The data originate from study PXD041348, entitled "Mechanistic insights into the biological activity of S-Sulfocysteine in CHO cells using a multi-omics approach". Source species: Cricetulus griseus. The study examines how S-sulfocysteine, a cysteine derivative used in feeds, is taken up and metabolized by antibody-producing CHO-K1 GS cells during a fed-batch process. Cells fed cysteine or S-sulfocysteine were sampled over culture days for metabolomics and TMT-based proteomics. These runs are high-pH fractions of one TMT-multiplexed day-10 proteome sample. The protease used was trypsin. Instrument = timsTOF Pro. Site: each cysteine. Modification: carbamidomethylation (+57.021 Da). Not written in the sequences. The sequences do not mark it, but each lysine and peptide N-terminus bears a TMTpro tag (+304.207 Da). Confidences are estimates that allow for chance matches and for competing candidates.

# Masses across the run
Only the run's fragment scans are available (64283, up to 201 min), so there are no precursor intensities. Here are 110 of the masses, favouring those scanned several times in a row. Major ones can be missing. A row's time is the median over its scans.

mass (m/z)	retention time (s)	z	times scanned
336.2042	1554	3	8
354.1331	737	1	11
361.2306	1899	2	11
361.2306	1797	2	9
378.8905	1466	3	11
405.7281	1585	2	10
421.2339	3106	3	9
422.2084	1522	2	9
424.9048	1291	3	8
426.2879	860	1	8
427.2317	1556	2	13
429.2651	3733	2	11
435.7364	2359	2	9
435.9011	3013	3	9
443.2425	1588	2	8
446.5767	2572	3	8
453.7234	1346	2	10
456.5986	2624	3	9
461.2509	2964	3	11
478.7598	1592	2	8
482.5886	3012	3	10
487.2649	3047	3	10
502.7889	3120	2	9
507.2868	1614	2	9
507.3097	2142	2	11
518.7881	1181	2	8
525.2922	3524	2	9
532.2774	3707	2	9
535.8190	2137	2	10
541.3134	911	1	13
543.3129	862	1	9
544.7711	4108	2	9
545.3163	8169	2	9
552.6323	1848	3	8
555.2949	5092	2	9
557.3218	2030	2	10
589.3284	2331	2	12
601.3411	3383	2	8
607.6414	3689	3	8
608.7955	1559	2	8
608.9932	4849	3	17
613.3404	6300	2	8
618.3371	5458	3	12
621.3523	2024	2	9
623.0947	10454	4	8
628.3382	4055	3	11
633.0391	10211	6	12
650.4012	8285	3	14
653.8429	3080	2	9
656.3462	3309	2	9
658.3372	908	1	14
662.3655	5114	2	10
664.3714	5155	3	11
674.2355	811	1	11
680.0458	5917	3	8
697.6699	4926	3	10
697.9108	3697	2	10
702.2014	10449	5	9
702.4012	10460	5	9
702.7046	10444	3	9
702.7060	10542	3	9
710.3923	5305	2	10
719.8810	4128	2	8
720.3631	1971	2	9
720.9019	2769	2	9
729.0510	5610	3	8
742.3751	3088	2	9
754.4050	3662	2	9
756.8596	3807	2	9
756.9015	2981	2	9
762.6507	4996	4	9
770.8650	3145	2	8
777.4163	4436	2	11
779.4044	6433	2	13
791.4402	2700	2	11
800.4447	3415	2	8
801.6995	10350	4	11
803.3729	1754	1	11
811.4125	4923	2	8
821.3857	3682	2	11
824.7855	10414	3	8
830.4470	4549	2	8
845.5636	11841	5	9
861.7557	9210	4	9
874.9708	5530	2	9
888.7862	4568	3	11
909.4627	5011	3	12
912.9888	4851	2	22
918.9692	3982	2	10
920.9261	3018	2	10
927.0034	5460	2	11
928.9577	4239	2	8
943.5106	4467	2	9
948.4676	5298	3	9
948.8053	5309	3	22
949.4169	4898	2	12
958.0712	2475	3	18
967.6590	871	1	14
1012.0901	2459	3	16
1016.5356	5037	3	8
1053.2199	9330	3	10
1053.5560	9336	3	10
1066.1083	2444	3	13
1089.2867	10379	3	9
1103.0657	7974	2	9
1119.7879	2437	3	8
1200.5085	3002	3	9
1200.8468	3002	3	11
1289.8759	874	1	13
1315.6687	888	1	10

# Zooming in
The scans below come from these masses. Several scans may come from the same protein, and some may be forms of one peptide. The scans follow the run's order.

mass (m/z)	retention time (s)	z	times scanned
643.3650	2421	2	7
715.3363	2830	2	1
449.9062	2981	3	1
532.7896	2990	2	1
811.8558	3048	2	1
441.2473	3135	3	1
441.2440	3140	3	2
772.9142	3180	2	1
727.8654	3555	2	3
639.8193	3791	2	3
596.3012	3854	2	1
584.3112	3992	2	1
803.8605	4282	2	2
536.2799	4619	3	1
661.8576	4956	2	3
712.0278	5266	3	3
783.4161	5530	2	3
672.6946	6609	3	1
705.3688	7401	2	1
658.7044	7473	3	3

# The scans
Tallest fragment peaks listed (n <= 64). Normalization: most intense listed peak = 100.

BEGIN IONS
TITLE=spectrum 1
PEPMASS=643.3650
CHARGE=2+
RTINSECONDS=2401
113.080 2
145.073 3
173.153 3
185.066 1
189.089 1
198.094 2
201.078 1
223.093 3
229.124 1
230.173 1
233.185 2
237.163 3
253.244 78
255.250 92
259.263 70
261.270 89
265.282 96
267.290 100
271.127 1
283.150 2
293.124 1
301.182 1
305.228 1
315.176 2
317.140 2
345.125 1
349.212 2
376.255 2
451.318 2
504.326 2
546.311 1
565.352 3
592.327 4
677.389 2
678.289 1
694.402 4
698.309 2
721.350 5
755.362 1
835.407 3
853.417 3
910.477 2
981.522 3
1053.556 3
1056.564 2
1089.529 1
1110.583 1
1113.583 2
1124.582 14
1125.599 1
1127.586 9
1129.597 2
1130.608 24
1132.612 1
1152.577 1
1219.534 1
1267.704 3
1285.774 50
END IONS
Assignments: 451.318: y1 +K | 694.402: y4 +EGG | 910.477: y6 +TD | 592.327: b3 +ATD | 835.407: b6 +EGG
Rank 1: ATDEGGK, 50%

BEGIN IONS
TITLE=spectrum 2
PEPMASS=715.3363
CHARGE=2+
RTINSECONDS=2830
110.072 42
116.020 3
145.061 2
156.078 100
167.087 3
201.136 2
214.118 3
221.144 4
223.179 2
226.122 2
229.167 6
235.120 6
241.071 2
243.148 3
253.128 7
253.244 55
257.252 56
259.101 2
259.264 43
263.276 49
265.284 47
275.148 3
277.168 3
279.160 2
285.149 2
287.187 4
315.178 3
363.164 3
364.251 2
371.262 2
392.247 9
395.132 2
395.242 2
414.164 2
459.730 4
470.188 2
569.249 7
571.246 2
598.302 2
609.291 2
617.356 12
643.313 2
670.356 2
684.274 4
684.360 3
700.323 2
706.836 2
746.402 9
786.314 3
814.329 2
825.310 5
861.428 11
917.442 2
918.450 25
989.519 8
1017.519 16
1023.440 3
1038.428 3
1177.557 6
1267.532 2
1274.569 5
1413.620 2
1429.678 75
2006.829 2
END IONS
Assignments: 156.078: y1 +H | 253.128: y2 +P | 569.249: y5 +GVC | 684.274: y6 +D | 1038.428: y9 +PQE | 392.247: b1 +S | 617.356: b3 +PQ | 746.402: b4 +E | 861.428: b5 +D | 918.450: b6 +G | 1017.519: b7 +V | 1177.557: b8 +C | 235.120: y2-H2O | 364.251: a1 | 989.519: a7 | 706.836: prec-NH3++ | 1429.678: prec | 470.188: PQED internal | 110.072: Imm-H
Rank 1: SPQEDGVCPH, 99%

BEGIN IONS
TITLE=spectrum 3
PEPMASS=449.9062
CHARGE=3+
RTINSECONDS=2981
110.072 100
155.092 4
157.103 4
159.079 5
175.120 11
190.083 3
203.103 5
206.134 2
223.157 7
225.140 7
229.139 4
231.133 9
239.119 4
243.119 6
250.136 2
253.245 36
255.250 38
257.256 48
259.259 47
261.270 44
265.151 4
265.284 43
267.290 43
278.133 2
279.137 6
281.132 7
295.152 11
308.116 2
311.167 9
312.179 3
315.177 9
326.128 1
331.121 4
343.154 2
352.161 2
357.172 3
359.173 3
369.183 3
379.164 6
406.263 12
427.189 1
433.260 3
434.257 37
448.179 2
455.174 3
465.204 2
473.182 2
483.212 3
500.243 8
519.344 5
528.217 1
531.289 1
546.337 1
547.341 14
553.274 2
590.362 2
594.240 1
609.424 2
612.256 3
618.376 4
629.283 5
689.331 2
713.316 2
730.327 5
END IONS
Assignments: 175.120: y1 +R | 312.179: y2 +H | 500.243: y4 +GM | 629.283: y5 +E | 730.327: y6 +T | 434.257: b1 +E | 547.341: b2 +L | 618.376: b3 +A | 295.152: y2-NH3 | 483.212: y4-NH3 | 612.256: y5-NH3 | 713.316: y6-NH3 | 406.263: a1 | 519.344: a2 | 326.128: GMH internal | 455.174: EGMH internal | 110.072: Imm-H
Rank 1: ELATEGMHR, 99%

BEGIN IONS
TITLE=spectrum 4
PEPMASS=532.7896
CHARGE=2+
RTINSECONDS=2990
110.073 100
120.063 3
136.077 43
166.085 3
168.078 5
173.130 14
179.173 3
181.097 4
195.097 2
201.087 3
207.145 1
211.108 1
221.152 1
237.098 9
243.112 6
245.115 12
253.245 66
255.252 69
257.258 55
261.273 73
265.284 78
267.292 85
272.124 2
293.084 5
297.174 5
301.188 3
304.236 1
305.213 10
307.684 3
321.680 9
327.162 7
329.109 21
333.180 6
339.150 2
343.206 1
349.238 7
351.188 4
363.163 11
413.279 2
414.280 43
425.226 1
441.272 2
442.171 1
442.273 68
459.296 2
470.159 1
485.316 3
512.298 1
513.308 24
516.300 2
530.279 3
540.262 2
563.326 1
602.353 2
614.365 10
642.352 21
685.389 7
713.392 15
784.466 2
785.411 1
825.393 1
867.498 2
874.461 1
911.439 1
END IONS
Assignments: 442.273: b1 +H | 513.308: b2 +A | 642.352: b3 +E | 713.392: b4 +A | 414.280: a1 | 485.316: a2 | 614.365: a3 | 272.124: AEA internal | 110.073: Imm-H | 136.077: Imm-Y | 305.213: tag ion
Rank 1: HAEAVAY, 80%

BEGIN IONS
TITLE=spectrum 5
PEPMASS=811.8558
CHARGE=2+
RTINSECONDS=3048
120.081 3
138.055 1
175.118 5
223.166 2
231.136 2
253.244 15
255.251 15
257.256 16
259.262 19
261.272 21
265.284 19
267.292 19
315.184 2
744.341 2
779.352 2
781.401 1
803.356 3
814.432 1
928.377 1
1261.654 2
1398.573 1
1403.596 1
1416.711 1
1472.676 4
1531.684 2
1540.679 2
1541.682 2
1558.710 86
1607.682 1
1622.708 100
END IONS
Assignments: 175.118: y1 +R | 928.377: y7 | 779.352: b4-NH3 | 803.356: prec-NH3++ | 1622.708: prec | 120.081: Imm-F
Rank 1: NM[Oxidation]ETFCEESR, 60%

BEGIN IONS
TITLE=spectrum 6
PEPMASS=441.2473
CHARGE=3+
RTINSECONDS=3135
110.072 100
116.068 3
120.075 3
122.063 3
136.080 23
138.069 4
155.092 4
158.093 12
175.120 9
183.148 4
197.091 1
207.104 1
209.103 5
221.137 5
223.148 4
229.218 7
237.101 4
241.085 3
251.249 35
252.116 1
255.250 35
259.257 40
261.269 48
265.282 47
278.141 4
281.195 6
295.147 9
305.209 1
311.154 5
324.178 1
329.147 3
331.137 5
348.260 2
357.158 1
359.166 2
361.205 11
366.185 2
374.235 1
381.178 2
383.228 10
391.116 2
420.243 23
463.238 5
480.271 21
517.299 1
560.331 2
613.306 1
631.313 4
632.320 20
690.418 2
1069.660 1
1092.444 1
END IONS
Assignments: 175.120: y1 +R | 480.271: y4 +PAH | 690.418: y6 +PL | 420.243: b1 +D | 517.299: b2 +P | 632.320: b3 +D | 158.093: y1-NH3 | 295.147: y2-NH3 | 366.185: y3-NH3 | 463.238: y4-NH3 | 110.072: Imm-H
Rank 1: DPDPLPAHR, 85%

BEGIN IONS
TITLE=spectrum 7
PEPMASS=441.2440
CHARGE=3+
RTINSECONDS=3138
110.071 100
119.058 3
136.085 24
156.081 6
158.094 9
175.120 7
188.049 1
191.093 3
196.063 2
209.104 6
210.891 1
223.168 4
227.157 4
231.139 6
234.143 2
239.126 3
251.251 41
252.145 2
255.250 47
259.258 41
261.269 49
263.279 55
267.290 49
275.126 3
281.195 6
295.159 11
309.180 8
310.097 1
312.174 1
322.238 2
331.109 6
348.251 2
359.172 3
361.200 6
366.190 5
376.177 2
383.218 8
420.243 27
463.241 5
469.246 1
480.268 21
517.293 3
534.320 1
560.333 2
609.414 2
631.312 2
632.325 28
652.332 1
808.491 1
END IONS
Same precursor as scan 6 and at about the same time. The peaks in common include that scan's b1, b2, b3, y1 and y4.
Assignments: 175.120: y1 +R | 312.174: y2 +H | 383.218: y3 +A | 480.268: y4 +P | 420.243: b1 +D | 517.293: b2 +P | 632.325: b3 +D | 158.094: y1-NH3 | 366.190: y3-NH3 | 463.241: y4-NH3 | 110.071: Imm-H
Rank 1: DPDPLPAHR, 99%

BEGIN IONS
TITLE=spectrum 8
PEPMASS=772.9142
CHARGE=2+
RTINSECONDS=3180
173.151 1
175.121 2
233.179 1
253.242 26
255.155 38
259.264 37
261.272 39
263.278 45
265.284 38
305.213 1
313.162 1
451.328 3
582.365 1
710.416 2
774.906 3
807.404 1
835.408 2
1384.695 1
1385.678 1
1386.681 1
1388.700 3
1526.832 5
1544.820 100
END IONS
Assignments: 451.328: y1 +K | 582.365: y2 +M | 710.416: y3 +Q | 835.408: b5 | 1544.820: prec | 305.213: tag ion
Rank 1: TEGNEQMK, 90%

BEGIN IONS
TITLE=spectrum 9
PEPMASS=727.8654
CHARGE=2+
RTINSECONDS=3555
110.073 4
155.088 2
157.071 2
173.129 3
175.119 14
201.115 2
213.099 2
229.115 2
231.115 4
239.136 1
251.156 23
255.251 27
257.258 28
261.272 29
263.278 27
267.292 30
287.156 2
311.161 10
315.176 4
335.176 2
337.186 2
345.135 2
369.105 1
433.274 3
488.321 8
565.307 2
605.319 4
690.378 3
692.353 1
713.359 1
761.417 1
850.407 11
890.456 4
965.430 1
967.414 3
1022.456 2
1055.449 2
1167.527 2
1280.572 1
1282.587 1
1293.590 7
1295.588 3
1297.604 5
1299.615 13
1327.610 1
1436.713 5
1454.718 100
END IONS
Assignments: 175.119: y1 +R | 488.321: y4 +SII | 850.407: y7 +SCD | 965.430: y8 +D | 1022.456: y9 +G | 433.274: b1 +Q | 605.319: b3 +GD | 692.353: b4 +S | 967.414: b6 +CD | 1167.527: b8 +SI | 1454.718: prec
Rank 1: QGDSCDSIIR, 90%

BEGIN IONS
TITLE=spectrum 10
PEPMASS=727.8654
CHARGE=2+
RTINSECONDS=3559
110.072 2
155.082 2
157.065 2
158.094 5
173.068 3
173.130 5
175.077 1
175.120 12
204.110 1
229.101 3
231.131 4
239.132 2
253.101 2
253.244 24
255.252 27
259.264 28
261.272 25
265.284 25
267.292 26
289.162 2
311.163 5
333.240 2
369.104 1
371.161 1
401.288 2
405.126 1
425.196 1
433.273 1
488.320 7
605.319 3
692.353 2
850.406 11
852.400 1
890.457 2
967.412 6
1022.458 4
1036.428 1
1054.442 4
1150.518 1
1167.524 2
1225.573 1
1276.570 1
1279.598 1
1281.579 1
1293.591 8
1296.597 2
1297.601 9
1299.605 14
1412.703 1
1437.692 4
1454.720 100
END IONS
The same precursor as scan 9 and at about the same time. Shared peaks include scan 9's b3, b4, b6, b8, y1, y4, y7 and y9.
Assignments: 175.120: y1 +R | 401.288: y3 +II | 488.320: y4 +S | 850.406: y7 +SCD | 1022.458: y9 +GD | 433.273: b1 +Q | 605.319: b3 +GD | 692.353: b4 +S | 967.412: b6 +CD | 1054.442: b7 +S | 1167.524: b8 +I | 158.094: y1-NH3 | 1036.428: b7-H2O | 1454.720: prec
Rank 1: QGDSCDSIIR, 99%

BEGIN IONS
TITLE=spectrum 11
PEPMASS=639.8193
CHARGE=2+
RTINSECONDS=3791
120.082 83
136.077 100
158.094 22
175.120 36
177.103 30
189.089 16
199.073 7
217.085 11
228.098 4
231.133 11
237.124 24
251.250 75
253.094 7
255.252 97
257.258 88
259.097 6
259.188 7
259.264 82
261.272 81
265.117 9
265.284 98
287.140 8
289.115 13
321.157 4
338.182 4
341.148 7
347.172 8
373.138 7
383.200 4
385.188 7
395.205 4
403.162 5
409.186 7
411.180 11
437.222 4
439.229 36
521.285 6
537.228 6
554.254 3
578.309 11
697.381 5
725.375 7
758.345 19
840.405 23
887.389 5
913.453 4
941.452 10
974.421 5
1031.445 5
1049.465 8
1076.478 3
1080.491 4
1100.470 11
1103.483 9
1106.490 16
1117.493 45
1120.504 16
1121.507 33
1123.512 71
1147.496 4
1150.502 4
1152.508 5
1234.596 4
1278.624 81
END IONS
Assignments: 175.120: y1 +R | 338.182: y2 +Y | 439.229: y3 +T | 554.254: y4 +D | 758.345: y6 +GF | 887.389: y7 +E | 521.285: b2 +SE | 578.309: b3 +G | 725.375: b4 +F | 840.405: b5 +D | 941.452: b6 +T | 158.094: y1-NH3 | 321.157: y2-NH3 | 537.228: y4-NH3 | 697.381: a4 | 913.453: a6 | 1278.624: prec | 120.082: Imm-F | 136.077: Imm-Y
Rank 1: SEGFDTYR, 99%

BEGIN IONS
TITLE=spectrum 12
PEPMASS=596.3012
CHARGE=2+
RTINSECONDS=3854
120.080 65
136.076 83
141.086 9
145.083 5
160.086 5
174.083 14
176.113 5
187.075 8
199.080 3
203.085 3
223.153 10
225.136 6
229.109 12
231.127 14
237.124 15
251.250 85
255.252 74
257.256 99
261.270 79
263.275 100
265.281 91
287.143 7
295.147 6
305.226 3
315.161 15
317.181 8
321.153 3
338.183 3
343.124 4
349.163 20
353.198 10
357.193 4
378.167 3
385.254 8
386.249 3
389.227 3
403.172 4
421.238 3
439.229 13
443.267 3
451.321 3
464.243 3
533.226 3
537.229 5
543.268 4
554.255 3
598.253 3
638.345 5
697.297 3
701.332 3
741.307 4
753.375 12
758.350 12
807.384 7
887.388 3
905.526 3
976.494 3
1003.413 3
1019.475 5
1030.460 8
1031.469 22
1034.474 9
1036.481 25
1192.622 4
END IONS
Relative to scan 11, this peptide measures about 87.04 Da lighter. Recurring here: that scan's y2, y3, y4 and y6. Shifted by that mass: scan 11's b4 to 638.345 (b3 here), b5 to 753.375 (b4 here).
Assignments: 338.183: y2 +YR | 439.229: y3 +T | 554.255: y4 +D | 701.332: y5 +F | 758.350: y6 +G | 638.345: b3 +EGF | 753.375: b4 +D | 321.153: y2-NH3 | 537.229: y4-NH3 | 741.307: y6-NH3 | 120.080: Imm-F | 136.076: Imm-Y
Rank 1: EGFDTYR, 70%

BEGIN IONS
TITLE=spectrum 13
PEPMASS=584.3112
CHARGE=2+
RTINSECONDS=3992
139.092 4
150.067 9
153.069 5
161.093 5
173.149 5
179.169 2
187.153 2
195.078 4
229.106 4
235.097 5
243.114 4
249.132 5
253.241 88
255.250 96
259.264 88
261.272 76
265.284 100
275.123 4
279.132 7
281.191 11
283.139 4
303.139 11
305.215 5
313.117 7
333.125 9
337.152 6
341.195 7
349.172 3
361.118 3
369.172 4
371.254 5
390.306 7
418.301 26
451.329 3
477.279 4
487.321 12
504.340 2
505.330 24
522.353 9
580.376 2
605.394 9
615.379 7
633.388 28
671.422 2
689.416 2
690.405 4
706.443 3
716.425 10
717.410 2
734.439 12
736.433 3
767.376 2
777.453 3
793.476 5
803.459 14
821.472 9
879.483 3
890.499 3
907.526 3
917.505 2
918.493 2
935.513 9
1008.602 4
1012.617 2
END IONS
Assignments: 418.301: b1 +L | 505.330: b2 +S | 633.388: b3 +Q | 734.439: b4 +T | 821.472: b5 +S | 935.513: b6 +N | 487.321: b2-H2O | 615.379: b3-H2O | 716.425: b4-H2O | 717.410: b4-NH3 | 803.459: b5-H2O | 917.505: b6-H2O | 918.493: b6-NH3 | 390.306: a1 | 605.394: a3 | 706.443: a4 | 793.476: a5 | 305.215: tag ion
Rank 1: LSQTSNVD, 99%

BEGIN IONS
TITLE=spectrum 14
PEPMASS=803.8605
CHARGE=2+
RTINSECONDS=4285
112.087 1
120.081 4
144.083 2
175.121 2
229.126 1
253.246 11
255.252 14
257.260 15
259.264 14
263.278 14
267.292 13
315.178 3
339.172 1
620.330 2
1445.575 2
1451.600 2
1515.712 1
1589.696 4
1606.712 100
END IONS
Assignments: 175.121: y1 +R | 1606.712: prec | 112.087: Imm-R-NH3 | 120.081: Imm-F
Rank 1: NMETFCEESR, 60%

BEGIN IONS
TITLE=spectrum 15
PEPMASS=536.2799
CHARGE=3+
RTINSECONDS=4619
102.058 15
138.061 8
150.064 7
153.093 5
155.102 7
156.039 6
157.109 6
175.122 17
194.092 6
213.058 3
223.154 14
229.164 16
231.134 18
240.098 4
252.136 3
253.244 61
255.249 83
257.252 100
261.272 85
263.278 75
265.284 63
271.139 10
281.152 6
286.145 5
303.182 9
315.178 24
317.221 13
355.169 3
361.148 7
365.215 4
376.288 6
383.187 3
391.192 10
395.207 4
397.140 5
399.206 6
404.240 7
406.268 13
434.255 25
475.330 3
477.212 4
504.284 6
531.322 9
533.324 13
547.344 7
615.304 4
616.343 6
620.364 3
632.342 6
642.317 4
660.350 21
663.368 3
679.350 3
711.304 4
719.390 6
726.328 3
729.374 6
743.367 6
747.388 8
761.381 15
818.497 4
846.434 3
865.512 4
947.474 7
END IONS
Assignments: 175.122: y1 +R | 391.192: y3 +ES | 504.284: y4 +L | 632.342: y5 +Q | 761.381: y6 +E | 947.474: y8 +SV | 434.255: b1 +E | 660.350: b3 +PE | 747.388: b4 +S | 157.109: y1-H2O | 615.304: y5-NH3 | 743.367: y6-H2O | 729.374: b4-H2O | 406.268: a1 | 719.390: a4
Rank 1: EPESVEQLESR, 99%

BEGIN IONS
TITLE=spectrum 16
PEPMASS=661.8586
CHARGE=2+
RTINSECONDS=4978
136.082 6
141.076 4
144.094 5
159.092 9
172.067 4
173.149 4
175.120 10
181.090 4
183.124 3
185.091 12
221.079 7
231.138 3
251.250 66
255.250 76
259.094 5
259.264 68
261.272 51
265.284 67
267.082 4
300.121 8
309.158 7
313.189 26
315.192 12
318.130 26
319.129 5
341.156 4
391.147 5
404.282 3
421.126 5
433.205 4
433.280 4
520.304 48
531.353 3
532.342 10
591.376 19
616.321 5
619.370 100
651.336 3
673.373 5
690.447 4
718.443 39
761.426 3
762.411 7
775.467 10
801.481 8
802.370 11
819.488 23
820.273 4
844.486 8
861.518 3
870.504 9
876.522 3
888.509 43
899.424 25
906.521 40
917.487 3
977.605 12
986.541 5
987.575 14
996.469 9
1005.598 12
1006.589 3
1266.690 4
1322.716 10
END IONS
Assignments: 221.079: y2 +SD | 318.130: y3 +P | 520.304: b3 +GTG | 619.370: b4 +V | 718.443: b5 +V | 819.488: b6 +T | 906.521: b7 +S | 1005.598: b8 +V | 300.121: y3-H2O | 801.481: b6-H2O | 888.509: b7-H2O | 987.575: b8-H2O | 591.376: a4 | 690.447: a5 | 1322.716: prec
Rank 1: GTGVVTSVPSD, 99%

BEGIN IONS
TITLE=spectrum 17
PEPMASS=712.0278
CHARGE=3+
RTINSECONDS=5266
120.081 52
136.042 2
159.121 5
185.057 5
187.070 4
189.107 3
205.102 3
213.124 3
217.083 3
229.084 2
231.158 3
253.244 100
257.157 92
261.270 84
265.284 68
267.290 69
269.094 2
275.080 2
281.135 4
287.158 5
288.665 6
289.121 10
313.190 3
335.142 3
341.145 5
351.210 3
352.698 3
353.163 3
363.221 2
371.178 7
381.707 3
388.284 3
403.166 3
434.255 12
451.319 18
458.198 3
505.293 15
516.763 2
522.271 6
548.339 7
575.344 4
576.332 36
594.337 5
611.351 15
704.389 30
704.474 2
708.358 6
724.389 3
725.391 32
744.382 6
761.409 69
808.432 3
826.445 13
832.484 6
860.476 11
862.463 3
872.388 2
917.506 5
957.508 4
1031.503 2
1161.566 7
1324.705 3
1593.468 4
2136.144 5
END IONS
Assignments: 451.319: y1 +K | 611.351: y2 +C | 725.391: y3 +N | 826.445: y4 +T | 434.255: b1 +E | 505.293: b2 +A | 576.332: b3 +A | 704.389: b4 +Q | 761.409: b5 +G | 860.476: b6 +V | 917.506: b7 +G | 1161.566: b9 +DE | 708.358: y3-NH3 | 808.432: y4-H2O | 744.382: b5-NH3 | 548.339: a3 | 832.484: a6 | 120.081: Imm-F
Rank 1: EAAQGVGDEFTNCK, 99%

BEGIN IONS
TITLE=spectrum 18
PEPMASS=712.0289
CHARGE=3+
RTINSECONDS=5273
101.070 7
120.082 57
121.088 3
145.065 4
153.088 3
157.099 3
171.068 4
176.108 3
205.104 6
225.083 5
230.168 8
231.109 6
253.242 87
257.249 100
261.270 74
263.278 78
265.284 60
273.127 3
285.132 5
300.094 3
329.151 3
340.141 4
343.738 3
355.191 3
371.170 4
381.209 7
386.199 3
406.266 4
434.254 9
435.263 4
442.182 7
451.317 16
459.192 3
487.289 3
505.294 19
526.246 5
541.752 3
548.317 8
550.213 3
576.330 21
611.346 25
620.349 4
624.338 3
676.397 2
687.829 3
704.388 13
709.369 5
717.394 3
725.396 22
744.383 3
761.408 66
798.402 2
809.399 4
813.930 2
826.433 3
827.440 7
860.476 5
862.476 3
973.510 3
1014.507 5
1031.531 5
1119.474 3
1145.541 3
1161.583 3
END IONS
The same precursor as scan 17 and at about the same time. Shared peaks include that scan's b4, b5, b6, b9, y1, y2, y3 and y4.
Assignments: 451.317: y1 +K | 611.346: y2 +C | 725.396: y3 +N | 826.433: y4 +T | 973.510: y5 +F | 434.254: b1 +E | 505.294: b2 +A | 576.330: b3 +A | 704.388: b4 +Q | 761.408: b5 +G | 860.476: b6 +V | 1161.583: b9 +GDE | 809.399: y4-NH3 | 487.289: b2-H2O | 744.383: b5-NH3 | 1014.507: b8-H2O | 406.266: a1 | 676.397: a4 | 101.070: Imm-Q | 120.082: Imm-F
Rank 1: EAAQGVGDEFTNCK, 99%

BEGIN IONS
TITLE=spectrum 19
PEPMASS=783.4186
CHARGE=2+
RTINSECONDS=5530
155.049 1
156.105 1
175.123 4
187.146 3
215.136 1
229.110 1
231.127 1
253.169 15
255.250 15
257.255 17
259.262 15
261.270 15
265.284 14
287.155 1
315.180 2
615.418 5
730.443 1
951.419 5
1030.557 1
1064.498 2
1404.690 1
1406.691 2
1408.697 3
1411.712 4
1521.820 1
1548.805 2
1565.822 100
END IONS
Assignments: 615.418: y5 | 730.443: y6 +D | 1030.557: y9 +GNE | 951.419: b6 | 1064.498: b7 +I | 1565.822: prec
Rank 1: CAGNEDIITLR, 90%

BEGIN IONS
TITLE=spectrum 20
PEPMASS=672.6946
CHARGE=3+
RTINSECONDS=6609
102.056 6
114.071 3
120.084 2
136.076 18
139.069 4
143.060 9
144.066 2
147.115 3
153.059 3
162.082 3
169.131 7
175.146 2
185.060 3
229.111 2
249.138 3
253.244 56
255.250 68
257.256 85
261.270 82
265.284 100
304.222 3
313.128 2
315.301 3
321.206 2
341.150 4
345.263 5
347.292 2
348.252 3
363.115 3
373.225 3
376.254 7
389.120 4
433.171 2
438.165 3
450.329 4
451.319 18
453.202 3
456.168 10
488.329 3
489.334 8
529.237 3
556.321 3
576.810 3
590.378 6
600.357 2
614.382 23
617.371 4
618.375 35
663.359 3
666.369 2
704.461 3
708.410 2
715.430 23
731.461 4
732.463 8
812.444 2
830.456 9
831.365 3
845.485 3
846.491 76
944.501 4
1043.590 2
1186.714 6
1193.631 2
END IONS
Assignments: 451.319: y1 +K | 614.382: y2 +Y | 715.430: y3 +T | 830.456: y4 +D | 944.501: y5 +N | 376.254: b1 +A | 489.334: b2 +L | 618.375: b3 +E | 731.461: b4 +L | 846.491: b5 +D | 812.444: y4-H2O | 348.252: a1 | 590.378: a3 | 456.168: DPEN internal | 102.056: Imm-E | 136.076: Imm-Y
Rank 1: ALELDPENDTYK, 99%

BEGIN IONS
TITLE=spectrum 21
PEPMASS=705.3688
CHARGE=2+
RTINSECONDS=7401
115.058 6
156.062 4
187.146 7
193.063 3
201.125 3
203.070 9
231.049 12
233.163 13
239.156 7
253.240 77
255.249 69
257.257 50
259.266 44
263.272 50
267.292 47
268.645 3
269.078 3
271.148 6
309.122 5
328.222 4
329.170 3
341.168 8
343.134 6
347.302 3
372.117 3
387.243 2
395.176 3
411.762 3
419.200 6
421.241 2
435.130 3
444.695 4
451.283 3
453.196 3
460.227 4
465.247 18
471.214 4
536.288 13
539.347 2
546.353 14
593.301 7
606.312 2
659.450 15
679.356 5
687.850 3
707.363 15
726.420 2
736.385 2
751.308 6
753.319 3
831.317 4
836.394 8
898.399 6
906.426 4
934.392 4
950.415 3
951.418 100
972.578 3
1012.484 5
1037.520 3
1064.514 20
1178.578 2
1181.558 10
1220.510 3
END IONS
Assignments: 465.247: b1 +C | 536.288: b2 +A | 593.301: b3 +G | 836.394: b5 +NE | 951.418: b6 +D | 1064.514: b7 +I | 328.222: y3-H2O | 934.392: b6-NH3
Rank 1: CAGNEDIITL, 98%

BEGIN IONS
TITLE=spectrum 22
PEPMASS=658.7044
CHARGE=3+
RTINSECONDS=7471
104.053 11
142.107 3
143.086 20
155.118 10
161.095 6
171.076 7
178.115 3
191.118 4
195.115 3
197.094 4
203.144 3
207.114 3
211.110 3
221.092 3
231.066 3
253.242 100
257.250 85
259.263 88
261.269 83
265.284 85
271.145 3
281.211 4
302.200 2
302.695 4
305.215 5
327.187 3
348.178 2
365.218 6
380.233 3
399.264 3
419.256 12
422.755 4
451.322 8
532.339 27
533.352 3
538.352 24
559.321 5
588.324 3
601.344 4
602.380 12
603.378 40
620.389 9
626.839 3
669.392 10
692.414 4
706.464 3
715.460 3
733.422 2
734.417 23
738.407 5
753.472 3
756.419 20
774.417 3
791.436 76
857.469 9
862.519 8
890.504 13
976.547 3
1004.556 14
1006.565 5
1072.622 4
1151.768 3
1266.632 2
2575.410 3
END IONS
Assignments: 451.322: y1 +K | 538.352: y2 +S | 669.392: y3 +M | 756.419: y4 +S | 857.469: y5 +T | 419.256: b1 +N | 532.339: b2 +L | 603.378: b3 +A | 734.417: b4 +M | 791.436: b5 +G | 890.504: b6 +V | 1004.556: b7 +N | 738.407: y4-H2O | 774.417: b5-NH3 | 104.053: Imm-M | 305.215: tag ion
Rank 1: NLAMGVNLTSMSK, 99%

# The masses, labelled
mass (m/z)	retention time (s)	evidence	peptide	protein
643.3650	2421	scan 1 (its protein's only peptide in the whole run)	ATDEGGK (only a guess)	Uncharacterized protein (G3GYI8), if the peptide is right (rests on one peptide)
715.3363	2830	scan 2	SPQEDGVCPH	Snx8
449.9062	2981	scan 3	ELATEGMHR	Lars1
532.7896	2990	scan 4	HAEAVAY (uncertain)	Sgta, if the peptide is right
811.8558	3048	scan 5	NM[Oxidation]ETFCEESR (uncertain)	Lars1, if the peptide is right
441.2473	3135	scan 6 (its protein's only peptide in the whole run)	DPDPLPAHR	E3 ubiquitin-protein ligase UBR5 (A0A8C2LCT5) (rests on one peptide)
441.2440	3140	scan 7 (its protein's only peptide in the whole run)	DPDPLPAHR	E3 ubiquitin-protein ligase UBR5 (A0A8C2LCT5) (rests on one peptide)
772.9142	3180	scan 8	TEGNEQMK	Sgta
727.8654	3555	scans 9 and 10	QGDSCDSIIR	Lars1
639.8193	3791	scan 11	SEGFDTYR	PCNA
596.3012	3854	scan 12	EGFDTYR (uncertain)	PCNA, if the peptide is right
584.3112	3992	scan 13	LSQTSNVD	PCNA
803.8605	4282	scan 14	NMETFCEESR (uncertain)	Lars1, if the peptide is right
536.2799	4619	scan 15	EPESVEQLESR	Snx8
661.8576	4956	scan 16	GTGVVTSVPSD	Lars1
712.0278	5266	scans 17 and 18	EAAQGVGDEFTNCK	Snx8
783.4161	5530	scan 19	CAGNEDIITLR	PCNA
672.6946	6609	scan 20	ALELDPENDTYK	Sgta
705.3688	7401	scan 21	CAGNEDIITL	PCNA
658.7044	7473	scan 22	NLAMGVNLTSMSK	PCNA

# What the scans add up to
- Scans 2, 15, 17 and 18: 3 peptides of Sorting nexin-8 (Snx8, A0A8C2QEV8). These scans cover residues 183-196, 359-369 and 450-459 of its 459 residues.
- Scans 3, 9, 10 and 16: 3 peptides of Leucine--tRNA ligase, cytoplasmic (Lars1, A0A9J7JD54). These scans cover residues 387-397, 839-847 and 1091-1100 of its 1178 residues. Scans 5 and 14 may belong here too.
- Scans 8 and 20: 2 peptides of Small glutamine-rich tetratricopeptide repeat-containing protein alpha (Sgta, A0A9J7G5B3). These scans cover residues 97-104 and 186-197 of its 315 residues. Scan 4 may belong here too.
- Scans 11, 13, 19, 21 and 22: 5 peptides of Proliferating cell nuclear antigen (PCNA, P57761). These scans cover residues 54-61, 65-77, 81-91 and 182-189 of its 261 residues. Scan 12 may belong here too.